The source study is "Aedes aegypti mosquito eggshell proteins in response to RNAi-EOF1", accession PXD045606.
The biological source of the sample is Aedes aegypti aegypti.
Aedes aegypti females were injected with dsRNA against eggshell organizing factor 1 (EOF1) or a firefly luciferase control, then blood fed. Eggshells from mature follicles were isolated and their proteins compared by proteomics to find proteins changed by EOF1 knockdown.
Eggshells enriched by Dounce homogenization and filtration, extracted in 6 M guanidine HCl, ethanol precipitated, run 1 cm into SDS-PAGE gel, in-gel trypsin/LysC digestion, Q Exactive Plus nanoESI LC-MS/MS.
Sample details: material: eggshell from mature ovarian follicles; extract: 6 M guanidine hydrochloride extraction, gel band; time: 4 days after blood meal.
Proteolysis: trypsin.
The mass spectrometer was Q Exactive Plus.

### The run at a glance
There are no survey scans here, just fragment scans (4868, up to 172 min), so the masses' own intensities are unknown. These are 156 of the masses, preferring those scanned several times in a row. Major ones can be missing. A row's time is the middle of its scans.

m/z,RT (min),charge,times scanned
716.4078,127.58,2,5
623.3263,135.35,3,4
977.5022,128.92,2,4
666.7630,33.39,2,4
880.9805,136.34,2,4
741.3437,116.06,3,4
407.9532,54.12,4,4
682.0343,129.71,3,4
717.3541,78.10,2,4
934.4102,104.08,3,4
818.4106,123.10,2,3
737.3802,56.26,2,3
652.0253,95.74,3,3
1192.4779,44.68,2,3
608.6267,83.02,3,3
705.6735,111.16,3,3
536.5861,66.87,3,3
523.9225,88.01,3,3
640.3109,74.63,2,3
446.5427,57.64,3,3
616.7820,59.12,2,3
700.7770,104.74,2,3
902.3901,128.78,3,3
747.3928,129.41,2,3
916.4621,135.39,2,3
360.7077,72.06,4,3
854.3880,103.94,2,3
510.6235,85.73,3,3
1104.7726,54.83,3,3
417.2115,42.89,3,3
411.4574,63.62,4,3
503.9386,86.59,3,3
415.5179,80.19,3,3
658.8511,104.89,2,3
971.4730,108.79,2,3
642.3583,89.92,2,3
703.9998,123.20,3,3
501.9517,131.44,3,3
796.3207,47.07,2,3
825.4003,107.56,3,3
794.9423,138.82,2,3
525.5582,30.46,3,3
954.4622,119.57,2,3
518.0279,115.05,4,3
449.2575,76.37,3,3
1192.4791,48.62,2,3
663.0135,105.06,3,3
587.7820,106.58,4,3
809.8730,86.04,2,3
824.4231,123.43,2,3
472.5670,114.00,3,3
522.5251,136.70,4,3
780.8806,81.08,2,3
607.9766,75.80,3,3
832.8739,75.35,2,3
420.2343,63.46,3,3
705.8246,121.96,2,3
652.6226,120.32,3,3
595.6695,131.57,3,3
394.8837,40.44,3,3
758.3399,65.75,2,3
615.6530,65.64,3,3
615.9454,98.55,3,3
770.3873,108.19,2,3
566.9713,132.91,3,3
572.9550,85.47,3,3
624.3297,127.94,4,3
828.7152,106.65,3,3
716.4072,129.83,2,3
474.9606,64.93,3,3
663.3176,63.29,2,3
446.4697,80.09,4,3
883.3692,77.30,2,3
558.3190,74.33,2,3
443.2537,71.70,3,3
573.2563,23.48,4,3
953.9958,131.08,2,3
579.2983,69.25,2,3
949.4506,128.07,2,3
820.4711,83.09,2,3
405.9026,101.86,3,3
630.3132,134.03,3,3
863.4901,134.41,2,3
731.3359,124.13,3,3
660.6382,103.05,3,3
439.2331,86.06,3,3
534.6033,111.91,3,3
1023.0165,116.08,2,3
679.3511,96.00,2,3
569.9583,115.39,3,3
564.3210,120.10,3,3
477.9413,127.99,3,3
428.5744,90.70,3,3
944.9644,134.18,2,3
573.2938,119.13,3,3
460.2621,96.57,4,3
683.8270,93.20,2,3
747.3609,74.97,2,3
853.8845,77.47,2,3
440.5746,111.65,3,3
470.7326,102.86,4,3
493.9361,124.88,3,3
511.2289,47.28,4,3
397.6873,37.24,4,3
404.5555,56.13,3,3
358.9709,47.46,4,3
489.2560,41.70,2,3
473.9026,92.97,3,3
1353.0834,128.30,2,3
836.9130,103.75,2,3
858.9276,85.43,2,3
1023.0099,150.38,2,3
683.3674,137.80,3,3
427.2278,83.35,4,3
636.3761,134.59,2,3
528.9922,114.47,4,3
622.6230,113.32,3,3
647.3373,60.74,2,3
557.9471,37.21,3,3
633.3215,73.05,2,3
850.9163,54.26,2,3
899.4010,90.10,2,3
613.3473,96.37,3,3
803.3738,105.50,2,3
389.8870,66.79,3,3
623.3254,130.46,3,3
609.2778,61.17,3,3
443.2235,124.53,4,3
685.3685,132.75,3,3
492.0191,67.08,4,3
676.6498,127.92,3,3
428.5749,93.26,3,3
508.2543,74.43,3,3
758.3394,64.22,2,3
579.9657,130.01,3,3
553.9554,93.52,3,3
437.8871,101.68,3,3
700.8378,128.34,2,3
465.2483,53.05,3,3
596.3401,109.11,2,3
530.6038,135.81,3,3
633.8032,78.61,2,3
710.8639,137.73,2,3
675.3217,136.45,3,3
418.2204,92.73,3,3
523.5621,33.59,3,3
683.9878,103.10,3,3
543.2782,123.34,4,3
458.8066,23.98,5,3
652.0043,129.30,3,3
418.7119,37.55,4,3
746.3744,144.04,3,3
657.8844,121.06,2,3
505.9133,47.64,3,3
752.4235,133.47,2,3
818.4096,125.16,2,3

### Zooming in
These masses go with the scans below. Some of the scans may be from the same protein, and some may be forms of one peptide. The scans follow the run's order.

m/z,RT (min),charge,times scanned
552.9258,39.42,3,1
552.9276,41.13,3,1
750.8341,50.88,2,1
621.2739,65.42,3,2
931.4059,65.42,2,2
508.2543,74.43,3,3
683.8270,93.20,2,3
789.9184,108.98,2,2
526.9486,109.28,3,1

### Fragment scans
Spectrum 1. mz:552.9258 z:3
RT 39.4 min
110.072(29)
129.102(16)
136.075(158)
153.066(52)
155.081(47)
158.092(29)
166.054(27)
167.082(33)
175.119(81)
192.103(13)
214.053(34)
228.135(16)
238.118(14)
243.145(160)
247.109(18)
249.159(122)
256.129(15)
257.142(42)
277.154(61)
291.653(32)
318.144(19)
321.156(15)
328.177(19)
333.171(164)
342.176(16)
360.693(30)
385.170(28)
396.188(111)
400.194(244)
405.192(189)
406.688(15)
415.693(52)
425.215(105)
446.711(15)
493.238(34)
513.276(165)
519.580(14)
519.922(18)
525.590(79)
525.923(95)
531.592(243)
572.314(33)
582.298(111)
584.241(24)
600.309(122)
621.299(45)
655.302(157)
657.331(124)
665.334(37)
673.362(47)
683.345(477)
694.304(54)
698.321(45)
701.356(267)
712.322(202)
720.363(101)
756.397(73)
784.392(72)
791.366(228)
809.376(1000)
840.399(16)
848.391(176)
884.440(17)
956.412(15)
Peak assignments:
136.08: imm Y
155.08: int PG
158.09: y1-NH3
175.12: y1
238.12: int PGT-H2O
256.13: int PGT
257.14: b4^2+
291.65: b5-H2O^2+
321.16: y2-NH3
342.18: b6-H2O^2+
385.17: int PGTE
396.19: y7-H2O^2+
400.19: b3
405.19: y7^2+
415.69: b7-H2O^2+
425.22: y3
513.28: b4
531.59: precursor-CH4SO^3+
572.31: a5
582.30: b5-H2O
600.31: b5
655.30: y5
673.36: a6
683.35: b6-H2O
701.36: b6
712.32: y6
784.39: b7-CH4SO
791.37: y7-H2O
809.38: y7
848.39: b7
956.41: y8
Call: RQDISTM[Oxidation]PGTESYR
Conf.: 99%

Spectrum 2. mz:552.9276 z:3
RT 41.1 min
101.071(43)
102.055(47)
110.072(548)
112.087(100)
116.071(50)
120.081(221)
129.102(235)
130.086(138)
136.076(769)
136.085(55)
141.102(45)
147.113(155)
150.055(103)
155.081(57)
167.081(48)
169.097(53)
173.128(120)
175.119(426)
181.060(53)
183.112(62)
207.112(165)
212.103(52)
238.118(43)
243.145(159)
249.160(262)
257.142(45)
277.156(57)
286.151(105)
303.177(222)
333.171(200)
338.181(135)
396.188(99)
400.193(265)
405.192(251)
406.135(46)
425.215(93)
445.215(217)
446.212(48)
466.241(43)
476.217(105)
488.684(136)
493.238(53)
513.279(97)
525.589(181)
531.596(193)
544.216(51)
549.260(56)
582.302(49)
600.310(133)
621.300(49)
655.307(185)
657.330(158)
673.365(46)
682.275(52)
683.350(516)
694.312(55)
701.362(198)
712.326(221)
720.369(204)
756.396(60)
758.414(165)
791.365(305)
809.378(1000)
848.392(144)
Same precursor as scan 1, but 2 min later. Recurring here: that scan's b6, b7, y1, y3, y5, y6, y7 and y7^2+.
Peak assignments:
101.07: imm Q
102.06: imm E
112.09: imm R-NH3
136.08: imm Y
155.08: int PG
175.12: y1
257.14: b4^2+
338.18: y2
396.19: y7-H2O^2+
400.19: b3
405.19: y7^2+
425.22: y3
513.28: b4
531.60: precursor-CH4SO^3+
582.30: b5-H2O
600.31: b5
655.31: y5
673.37: a6
683.35: b6-H2O
694.31: y6-H2O
701.36: b6
712.33: y6
791.37: y7-H2O
809.38: y7
848.39: b7
Call: RQDISTM[Oxidation]PGTESYR
Conf.: 99%

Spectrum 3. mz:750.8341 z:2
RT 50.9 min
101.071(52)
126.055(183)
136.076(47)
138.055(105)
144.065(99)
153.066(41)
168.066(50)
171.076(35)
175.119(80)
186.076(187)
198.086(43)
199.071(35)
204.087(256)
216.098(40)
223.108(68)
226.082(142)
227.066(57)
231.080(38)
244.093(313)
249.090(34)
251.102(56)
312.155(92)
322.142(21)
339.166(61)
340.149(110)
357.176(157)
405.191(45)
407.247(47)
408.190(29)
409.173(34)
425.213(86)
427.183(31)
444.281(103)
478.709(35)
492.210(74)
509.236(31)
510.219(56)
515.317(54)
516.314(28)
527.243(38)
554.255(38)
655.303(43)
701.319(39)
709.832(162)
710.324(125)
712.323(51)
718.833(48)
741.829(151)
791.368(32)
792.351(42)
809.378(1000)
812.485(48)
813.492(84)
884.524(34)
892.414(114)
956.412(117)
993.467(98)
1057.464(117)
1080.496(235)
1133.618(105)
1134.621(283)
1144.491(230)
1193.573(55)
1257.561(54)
Against scan 1, the neutral mass is about 156.10 Da lighter. The peaks in common include that scan's y1, y3, y5, y6, y7, y7^2+ and y8. Shifted by that mass: that scan's b3 to 244.09 (b2 here), b4 to 357.18 (b3 here).
Peak assignments:
101.07: a1
136.08: imm Y
175.12: y1
216.10: a2
223.11: int SY-CO
226.08: b2-H2O
227.07: b2-NH3
231.08: int TM[Oxidation]-H2O
244.09: b2
249.09: int TM[Oxidation]
251.10: int SY
339.17: b3-H2O
340.15: b3-NH3
357.18: b3
405.19: y7^2+
408.19: y3-NH3
425.21: y3
427.18: b4-NH3
478.71: y8^2+
527.24: b5-H2O
554.26: y4
655.30: y5
712.32: y6
718.83: precursor-CH4SO^2+
741.83: precursor-H2O^2+
791.37: y7-H2O
792.35: y7-NH3
809.38: y7
892.41: y8-CH4SO
956.41: y8
993.47: y9-CH4SO
1057.46: y9
1080.50: y10-CH4SO
1144.49: y10
1193.57: y11-CH4SO
Call: QDISTM[Oxidation]PGTESYR
Conf.: 99%

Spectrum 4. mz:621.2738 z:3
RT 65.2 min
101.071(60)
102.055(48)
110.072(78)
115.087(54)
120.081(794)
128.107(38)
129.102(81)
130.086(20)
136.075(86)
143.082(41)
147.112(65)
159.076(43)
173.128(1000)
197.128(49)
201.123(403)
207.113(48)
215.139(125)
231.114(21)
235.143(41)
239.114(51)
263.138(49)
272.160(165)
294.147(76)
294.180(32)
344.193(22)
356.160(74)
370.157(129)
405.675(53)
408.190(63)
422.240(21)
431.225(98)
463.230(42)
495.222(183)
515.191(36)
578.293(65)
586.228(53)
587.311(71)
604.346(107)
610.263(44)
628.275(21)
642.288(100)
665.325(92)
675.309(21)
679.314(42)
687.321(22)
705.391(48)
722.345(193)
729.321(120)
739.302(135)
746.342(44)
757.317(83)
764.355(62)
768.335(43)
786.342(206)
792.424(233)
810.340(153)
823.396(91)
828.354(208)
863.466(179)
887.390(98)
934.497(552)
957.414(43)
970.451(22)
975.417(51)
Peak assignments:
102.06: a1
110.07: imm H
120.08: imm F
129.10: y1-H2O
130.09: y1-NH3
147.11: y1
159.08: int TG
215.14: a2
239.11: int TH
294.15: y2
344.19: y3-CH4SO
356.16: y6-H2O^2+
370.16: b6-H2O^2+
405.68: b7-H2O^2+
408.19: y3
431.23: y4-CH4SO
463.23: b4-H2O
495.22: y4
515.19: int THM[Oxidation]E
578.29: y5-CH4SO
610.26: b5-H2O
628.28: b5
642.29: y5
665.33: y6-CH4SO
722.35: y7-CH4SO
729.32: y6
739.30: b6-H2O
757.32: b6
764.36: b7-CH4SO
768.34: y7-H2O
786.34: y7
810.34: y14^2+
823.40: y8-CH4SO
828.35: b7
887.39: y8
957.41: b8-H2O
975.42: b8
Call: EITHM[Oxidation]EAFTGSFSNM[Oxidation]K
Conf.: 99%

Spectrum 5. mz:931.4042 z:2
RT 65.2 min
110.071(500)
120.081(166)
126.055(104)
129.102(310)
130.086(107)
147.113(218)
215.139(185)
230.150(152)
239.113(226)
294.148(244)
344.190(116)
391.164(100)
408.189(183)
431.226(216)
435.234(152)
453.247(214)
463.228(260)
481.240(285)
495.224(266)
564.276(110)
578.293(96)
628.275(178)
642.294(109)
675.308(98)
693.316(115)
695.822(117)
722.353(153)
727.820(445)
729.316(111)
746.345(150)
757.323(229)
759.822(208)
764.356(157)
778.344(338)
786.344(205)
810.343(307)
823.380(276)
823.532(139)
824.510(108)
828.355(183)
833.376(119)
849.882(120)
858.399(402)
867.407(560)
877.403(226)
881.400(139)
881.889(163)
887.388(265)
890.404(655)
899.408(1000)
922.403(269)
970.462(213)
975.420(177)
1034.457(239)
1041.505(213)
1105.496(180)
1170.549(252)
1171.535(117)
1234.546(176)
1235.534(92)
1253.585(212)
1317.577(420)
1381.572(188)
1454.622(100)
Same neutral mass as scan 4, at another charge and at about the same time. Recurring here: scan 4's y2, y3, y4, y5, y6, y7, y8 and y14^2+.
Peak assignments:
110.07: imm H
120.08: imm F
129.10: y1-H2O
130.09: y1-NH3
147.11: y1
215.14: a2
230.15: y2-CH4SO
239.11: int TH
294.15: y2
344.19: y3-CH4SO
391.16: y3-NH3
408.19: y3
431.23: y4-CH4SO
453.25: a4
463.23: b4-H2O
481.24: b4
495.22: y4
564.28: b5-CH4SO
578.29: y5-CH4SO
628.28: b5
642.29: y5
693.32: b6-CH4SO
727.82: b13^2+
729.32: y6
757.32: b6
759.82: y13^2+
764.36: b7-CH4SO
778.34: y14-CH4SO^2+
786.34: y7
810.34: y14^2+
828.36: b7
887.39: y8
899.41: precursor-CH4SO^2+
922.40: precursor-H2O^2+
970.46: y9-CH4SO
975.42: b8
1034.46: y9
1041.51: y10-CH4SO
1105.50: y10
1234.55: y11
1317.58: y12-CH4SO
1381.57: y12
1454.62: b13
Call: EITHM[Oxidation]EAFTGSFSNM[Oxidation]K
Conf.: 99%

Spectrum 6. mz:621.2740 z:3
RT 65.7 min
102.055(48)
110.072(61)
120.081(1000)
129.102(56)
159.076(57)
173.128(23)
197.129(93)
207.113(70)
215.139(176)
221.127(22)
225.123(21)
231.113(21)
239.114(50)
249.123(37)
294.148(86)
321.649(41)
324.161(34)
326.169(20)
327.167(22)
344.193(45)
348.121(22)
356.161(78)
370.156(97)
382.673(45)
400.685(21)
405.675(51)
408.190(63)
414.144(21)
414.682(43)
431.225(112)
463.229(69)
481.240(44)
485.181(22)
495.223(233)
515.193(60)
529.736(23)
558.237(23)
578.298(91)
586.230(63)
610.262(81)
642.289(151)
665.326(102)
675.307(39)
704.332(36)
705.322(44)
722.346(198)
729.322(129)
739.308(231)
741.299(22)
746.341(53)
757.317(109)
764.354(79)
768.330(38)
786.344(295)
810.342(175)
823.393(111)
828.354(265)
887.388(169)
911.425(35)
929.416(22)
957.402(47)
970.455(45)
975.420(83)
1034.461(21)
Same precursor as scan 4. Shared peaks include that scan's y2, y3, y4, y5, y6, y7, y8 and y14^2+.
Peak assignments:
102.06: a1
110.07: imm H
120.08: imm F
129.10: y1-H2O
159.08: int TG
215.14: a2
221.13: int FT-CO
225.12: b2-H2O
231.11: int FT-H2O
239.11: int TH
249.12: int FT
294.15: y2
321.65: y5^2+
326.17: b3-H2O
344.19: y3-CH4SO
348.12: int M[Oxidation]EA
356.16: y6-H2O^2+
370.16: b6-H2O^2+
405.68: b7-H2O^2+
408.19: y3
414.14: int HM[Oxidation]E
414.68: b7^2+
431.23: y4-CH4SO
463.23: b4-H2O
481.24: b4
485.18: int HM[Oxidation]EA
495.22: y4
515.19: int THM[Oxidation]E
529.74: b9-H2O^2+
610.26: b5-H2O
642.29: y5
665.33: y6-CH4SO
722.35: y7-CH4SO
729.32: y6
739.31: b6-H2O
757.32: b6
764.35: b7-CH4SO
768.33: y7-H2O
786.34: y7
810.34: y14^2+
823.39: y8-CH4SO
828.35: b7
887.39: y8
911.43: b8-CH4SO
970.46: y9-CH4SO
975.42: b8
1034.46: y9
Call: EITHM[Oxidation]EAFTGSFSNM[Oxidation]K
Conf.: 99%

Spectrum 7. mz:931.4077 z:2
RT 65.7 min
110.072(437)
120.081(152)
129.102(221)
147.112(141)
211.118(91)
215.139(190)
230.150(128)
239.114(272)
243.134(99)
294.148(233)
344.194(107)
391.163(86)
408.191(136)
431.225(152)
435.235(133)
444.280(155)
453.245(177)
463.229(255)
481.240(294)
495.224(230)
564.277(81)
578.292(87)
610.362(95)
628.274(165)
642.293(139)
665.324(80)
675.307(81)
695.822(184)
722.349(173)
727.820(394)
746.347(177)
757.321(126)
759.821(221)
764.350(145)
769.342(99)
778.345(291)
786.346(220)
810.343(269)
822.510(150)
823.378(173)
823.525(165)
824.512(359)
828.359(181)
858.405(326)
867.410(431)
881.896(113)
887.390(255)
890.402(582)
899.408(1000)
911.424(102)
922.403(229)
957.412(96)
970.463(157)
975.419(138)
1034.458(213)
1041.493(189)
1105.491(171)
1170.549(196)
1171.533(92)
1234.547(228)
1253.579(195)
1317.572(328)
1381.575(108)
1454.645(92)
The same neutral mass as scan 6, at another charge and at about the same time. Shared peaks include that scan's y2, y3, y4, y5, y7, y8, y9 and y14^2+.
Peak assignments:
110.07: imm H
120.08: imm F
129.10: y1-H2O
147.11: y1
211.12: int TH-CO
215.14: a2
230.15: y2-CH4SO
239.11: int TH
243.13: b2
294.15: y2
344.19: y3-CH4SO
391.16: y3-NH3
408.19: y3
431.23: y4-CH4SO
453.25: a4
463.23: b4-H2O
481.24: b4
495.22: y4
564.28: b5-CH4SO
578.29: y5-CH4SO
628.27: b5
642.29: y5
665.32: y6-CH4SO
722.35: y7-CH4SO
727.82: b13^2+
757.32: b6
759.82: y13^2+
778.35: y14-CH4SO^2+
786.35: y7
810.34: y14^2+
828.36: b7
887.39: y8
899.41: precursor-CH4SO^2+
911.42: b8-CH4SO
922.40: precursor-H2O^2+
957.41: b8-H2O
970.46: y9-CH4SO
975.42: b8
1034.46: y9
1041.49: y10-CH4SO
1105.49: y10
1170.55: y11-CH4SO
1234.55: y11
1317.57: y12-CH4SO
1381.58: y12
1454.65: b13
Call: EITHM[Oxidation]EAFTGSFSNM[Oxidation]K
Conf.: 99%

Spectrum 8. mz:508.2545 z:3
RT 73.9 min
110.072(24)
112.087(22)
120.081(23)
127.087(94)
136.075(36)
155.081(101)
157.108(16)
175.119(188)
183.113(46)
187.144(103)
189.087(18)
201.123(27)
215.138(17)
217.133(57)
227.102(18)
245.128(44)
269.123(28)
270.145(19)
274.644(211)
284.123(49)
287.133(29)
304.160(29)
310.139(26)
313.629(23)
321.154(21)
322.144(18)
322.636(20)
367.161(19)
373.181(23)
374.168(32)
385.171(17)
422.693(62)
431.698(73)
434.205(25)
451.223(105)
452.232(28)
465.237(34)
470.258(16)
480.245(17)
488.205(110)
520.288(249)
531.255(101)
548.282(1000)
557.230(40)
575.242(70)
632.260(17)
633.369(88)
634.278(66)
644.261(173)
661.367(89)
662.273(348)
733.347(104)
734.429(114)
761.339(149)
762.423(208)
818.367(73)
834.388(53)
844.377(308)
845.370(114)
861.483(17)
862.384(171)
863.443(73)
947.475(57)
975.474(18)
Peak assignments:
112.09: imm R-NH3
120.08: imm F
157.11: y1-H2O
175.12: y1
183.11: int VT-H2O
187.14: int TI-CO
201.12: int VT
215.14: int TI
217.13: int PF-CO
245.13: int PF
274.64: y4^2+
287.13: y2-NH3
304.16: y2
322.64: b6-H2O^2+
373.18: b3
374.17: int PFE
422.69: b8-H2O^2+
431.70: b8^2+
434.21: y3-NH3
451.22: y3
488.21: b4
531.26: y4-NH3
548.28: y4
557.23: b5-H2O
575.24: b5
634.28: a6
644.26: b6-H2O
661.37: y5
662.27: b6
733.35: a7
761.34: b7
762.42: y6
834.39: a8
844.38: b8-H2O
845.37: b8-NH3
861.48: y7
862.38: b8
947.48: a9
975.47: b9
Call: RSEDSSVTIPFER
Conf.: 99%

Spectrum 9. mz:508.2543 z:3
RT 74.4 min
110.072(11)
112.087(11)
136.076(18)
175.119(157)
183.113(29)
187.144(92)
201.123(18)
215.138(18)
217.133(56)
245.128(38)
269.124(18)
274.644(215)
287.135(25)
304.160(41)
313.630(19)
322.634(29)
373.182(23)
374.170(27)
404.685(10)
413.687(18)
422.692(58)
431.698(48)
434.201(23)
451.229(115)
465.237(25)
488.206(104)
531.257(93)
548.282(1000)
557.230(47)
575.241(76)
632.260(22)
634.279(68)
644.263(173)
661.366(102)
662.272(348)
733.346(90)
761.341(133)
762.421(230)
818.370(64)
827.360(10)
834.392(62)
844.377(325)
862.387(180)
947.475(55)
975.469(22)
Same precursor as scan 8. Shared peaks include that scan's b8^2+, b9, y1, y2, y3, y4, y4^2+ and y5.
Peak assignments:
112.09: imm R-NH3
175.12: y1
183.11: int VT-H2O
187.14: int TI-CO
201.12: int VT
215.14: int TI
217.13: int PF-CO
245.13: int PF
274.64: y4^2+
287.14: y2-NH3
304.16: y2
322.63: b6-H2O^2+
373.18: b3
374.17: int PFE
422.69: b8-H2O^2+
431.70: b8^2+
434.20: y3-NH3
451.23: y3
488.21: b4
531.26: y4-NH3
548.28: y4
557.23: b5-H2O
575.24: b5
634.28: a6
644.26: b6-H2O
661.37: y5
662.27: b6
733.35: a7
761.34: b7
834.39: a8
844.38: b8-H2O
862.39: b8
947.48: a9
975.47: b9
Call: RSEDSSVTIPFER
Conf.: 99%

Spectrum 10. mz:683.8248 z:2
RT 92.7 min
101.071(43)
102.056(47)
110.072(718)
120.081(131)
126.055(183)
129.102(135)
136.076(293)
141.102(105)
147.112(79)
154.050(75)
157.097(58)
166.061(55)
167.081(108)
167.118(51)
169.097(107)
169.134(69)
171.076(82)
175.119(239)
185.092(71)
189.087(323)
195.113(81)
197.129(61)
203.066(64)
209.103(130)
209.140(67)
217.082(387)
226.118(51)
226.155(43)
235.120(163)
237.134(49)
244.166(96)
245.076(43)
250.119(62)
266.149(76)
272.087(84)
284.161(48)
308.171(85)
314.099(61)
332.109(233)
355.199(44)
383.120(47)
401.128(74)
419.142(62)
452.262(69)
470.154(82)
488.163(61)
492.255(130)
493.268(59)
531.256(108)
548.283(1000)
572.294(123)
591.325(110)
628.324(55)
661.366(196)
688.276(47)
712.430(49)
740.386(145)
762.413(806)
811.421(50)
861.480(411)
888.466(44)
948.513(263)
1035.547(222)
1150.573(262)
Against scan 9, this peptide measures about 156.11 Da lighter. Shared peaks include that scan's y1, y4 and y5. Shifted by that mass: scan 9's b3 to 217.08 (b2 here), b4 to 332.11 (b3 here), b5 to 419.14 (b4 here).
Peak assignments:
102.06: imm E
120.08: imm F
175.12: y1
189.09: a2
203.07: int DS
217.08: b2
245.08: int ED
314.10: b3-H2O
332.11: b3
401.13: b4-H2O
419.14: b4
488.16: b5-H2O
531.26: y4-NH3
548.28: y4
661.37: y5
688.28: b7-H2O
762.41: y6
861.48: y7
948.51: y8
1035.55: y9
1150.57: y10
Call: SEDSSVTIPFER
Conf.: 99%

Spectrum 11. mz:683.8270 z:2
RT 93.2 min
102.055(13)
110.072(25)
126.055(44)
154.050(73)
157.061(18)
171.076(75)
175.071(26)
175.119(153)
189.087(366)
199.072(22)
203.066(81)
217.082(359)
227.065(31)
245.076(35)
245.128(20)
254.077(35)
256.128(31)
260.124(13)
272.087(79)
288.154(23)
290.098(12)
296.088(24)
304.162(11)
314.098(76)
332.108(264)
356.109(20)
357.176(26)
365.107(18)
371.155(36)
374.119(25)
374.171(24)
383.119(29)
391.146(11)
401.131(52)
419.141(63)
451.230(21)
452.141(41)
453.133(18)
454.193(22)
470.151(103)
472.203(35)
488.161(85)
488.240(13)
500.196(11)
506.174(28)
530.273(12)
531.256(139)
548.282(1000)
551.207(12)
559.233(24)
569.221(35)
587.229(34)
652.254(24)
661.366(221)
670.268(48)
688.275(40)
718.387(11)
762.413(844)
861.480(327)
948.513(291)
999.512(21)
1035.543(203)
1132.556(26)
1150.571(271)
The same precursor as scan 10. Shared peaks include that scan's y1, y4, y5, y6, y7, y8, y9 and y10.
Peak assignments:
102.06: imm E
157.06: int SS-H2O
175.07: int SS
175.12: y1
189.09: a2
199.07: b2-H2O
203.07: int DS
217.08: b2
227.07: int ED-H2O
245.08: int ED
245.13: int PF
272.09: int DSS-H2O
288.15: int SVT
290.10: int DSS
304.16: y2
314.10: b3-H2O
332.11: b3
374.17: int PFE
391.15: a4
401.13: b4-H2O
419.14: b4
451.23: y3
488.16: b5-H2O
506.17: b5
530.27: y4-H2O
531.26: y4-NH3
548.28: y4
587.23: b6-H2O
661.37: y5
688.28: b7-H2O
762.41: y6
861.48: y7
948.51: y8
1035.54: y9
1132.56: y10-H2O
1150.57: y10
Call: SEDSSVTIPFER
Conf.: 99%

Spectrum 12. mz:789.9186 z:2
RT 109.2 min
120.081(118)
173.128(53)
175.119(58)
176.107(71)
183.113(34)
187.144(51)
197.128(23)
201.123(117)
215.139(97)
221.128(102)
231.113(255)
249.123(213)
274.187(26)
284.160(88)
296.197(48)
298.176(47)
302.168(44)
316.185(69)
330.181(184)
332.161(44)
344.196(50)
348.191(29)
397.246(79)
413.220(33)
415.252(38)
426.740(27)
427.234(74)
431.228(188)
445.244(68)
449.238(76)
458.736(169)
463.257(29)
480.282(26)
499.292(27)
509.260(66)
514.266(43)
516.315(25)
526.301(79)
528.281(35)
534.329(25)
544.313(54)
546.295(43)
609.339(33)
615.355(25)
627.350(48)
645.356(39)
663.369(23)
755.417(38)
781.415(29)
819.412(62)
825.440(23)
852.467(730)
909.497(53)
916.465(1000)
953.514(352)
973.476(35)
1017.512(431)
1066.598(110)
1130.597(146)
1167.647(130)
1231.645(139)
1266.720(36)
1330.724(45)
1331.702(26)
Peak assignments:
120.08: imm F
173.13: int TV-CO
175.12: y1
183.11: int TV-H2O
187.14: int TL-CO
197.13: int TL-H2O
201.12: int TV
215.14: int TL
221.13: a2
231.11: b2-H2O
249.12: b2
274.19: y2
284.16: int TVT-H2O
298.18: int TLT-H2O
302.17: int TVT
316.19: int TLT
330.18: b3-H2O
348.19: b3
415.25: int TVTL
426.74: y8-CH4SO^2+
431.23: b4-H2O
449.24: b4
458.74: y8^2+
509.26: y9^2+
544.31: b5-H2O
615.36: y5
645.36: b6-H2O
663.37: b6
755.42: y7-CH4SO
819.41: y7
852.47: y8-CH4SO
916.47: y8
953.51: y9-CH4SO
1017.51: y9
1066.60: y10-CH4SO
1130.60: y10
1167.65: y11-CH4SO
1231.65: y11
1266.72: y12-CH4SO
1330.72: y12
Call: FTVTLTPGM[Oxidation]NNIVR
Conf.: 99%

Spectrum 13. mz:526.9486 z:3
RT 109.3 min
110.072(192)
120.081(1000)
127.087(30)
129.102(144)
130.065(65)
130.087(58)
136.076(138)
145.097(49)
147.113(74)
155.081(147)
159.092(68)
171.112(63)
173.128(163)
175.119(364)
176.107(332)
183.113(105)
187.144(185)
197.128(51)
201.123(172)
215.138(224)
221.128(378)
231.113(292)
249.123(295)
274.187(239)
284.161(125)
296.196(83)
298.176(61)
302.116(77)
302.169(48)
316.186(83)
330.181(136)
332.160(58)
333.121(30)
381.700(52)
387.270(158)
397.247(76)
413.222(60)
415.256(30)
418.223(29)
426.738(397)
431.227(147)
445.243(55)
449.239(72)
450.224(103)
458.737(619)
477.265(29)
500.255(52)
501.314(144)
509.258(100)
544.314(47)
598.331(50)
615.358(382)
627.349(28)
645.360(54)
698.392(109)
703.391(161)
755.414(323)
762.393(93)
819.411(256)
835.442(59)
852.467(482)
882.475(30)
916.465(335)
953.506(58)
Same neutral mass as scan 12, at another charge and at about the same time. Recurring here: scan 12's b4, y1, y2, y5, y7, y8, y8^2+ and y9^2+.
Peak assignments:
120.08: imm F
127.09: int PG-CO
155.08: int PG
173.13: int TV-CO
175.12: y1
183.11: int TV-H2O
187.14: int TL-CO
197.13: int TL-H2O
201.12: int TV
215.14: int TL
221.13: a2
231.11: b2-H2O
249.12: b2
274.19: y2
284.16: int TVT-H2O
298.18: int TLT-H2O
302.12: int PGM[Oxidation]
302.17: int TVT
316.19: int TLT
330.18: b3-H2O
381.70: y6^2+
387.27: y3
415.26: int TVTL
426.74: y8-CH4SO^2+
431.23: b4-H2O
449.24: b4
450.22: y8-NH3^2+
458.74: y8^2+
477.27: y9-CH4SO^2+
500.26: y9-H2O^2+
501.31: y4
509.26: y9^2+
544.31: b5-H2O
598.33: y5-NH3
615.36: y5
645.36: b6-H2O
698.39: y6-CH4SO
755.41: y7-CH4SO
762.39: y6
819.41: y7
852.47: y8-CH4SO
916.47: y8
Call: FTVTLTPGM[Oxidation]NNIVR
Conf.: 99%

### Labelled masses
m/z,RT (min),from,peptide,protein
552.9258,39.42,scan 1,RQDISTM[Oxidation]PGTESYR,PPO5
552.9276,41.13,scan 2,RQDISTM[Oxidation]PGTESYR,PPO5
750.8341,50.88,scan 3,QDISTM[Oxidation]PGTESYR,PPO5
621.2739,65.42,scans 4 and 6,EITHM[Oxidation]EAFTGSFSNM[Oxidation]K,PPO5
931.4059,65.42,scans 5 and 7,EITHM[Oxidation]EAFTGSFSNM[Oxidation]K,PPO5
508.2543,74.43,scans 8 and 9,RSEDSSVTIPFER,PPO5
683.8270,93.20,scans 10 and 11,SEDSSVTIPFER,PPO5
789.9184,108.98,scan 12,FTVTLTPGM[Oxidation]NNIVR,PPO5
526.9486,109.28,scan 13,FTVTLTPGM[Oxidation]NNIVR,PPO5

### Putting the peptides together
- Scans 1, 2, 3, 4, 5, 6, 7, 8, 9, 10, 11, 12 and 13: 6 peptides of AAEL013492-PA (PPO5, Q16IZ1). These scans cover residues 534-560, 564-577 and 654-669 of its 685 residues.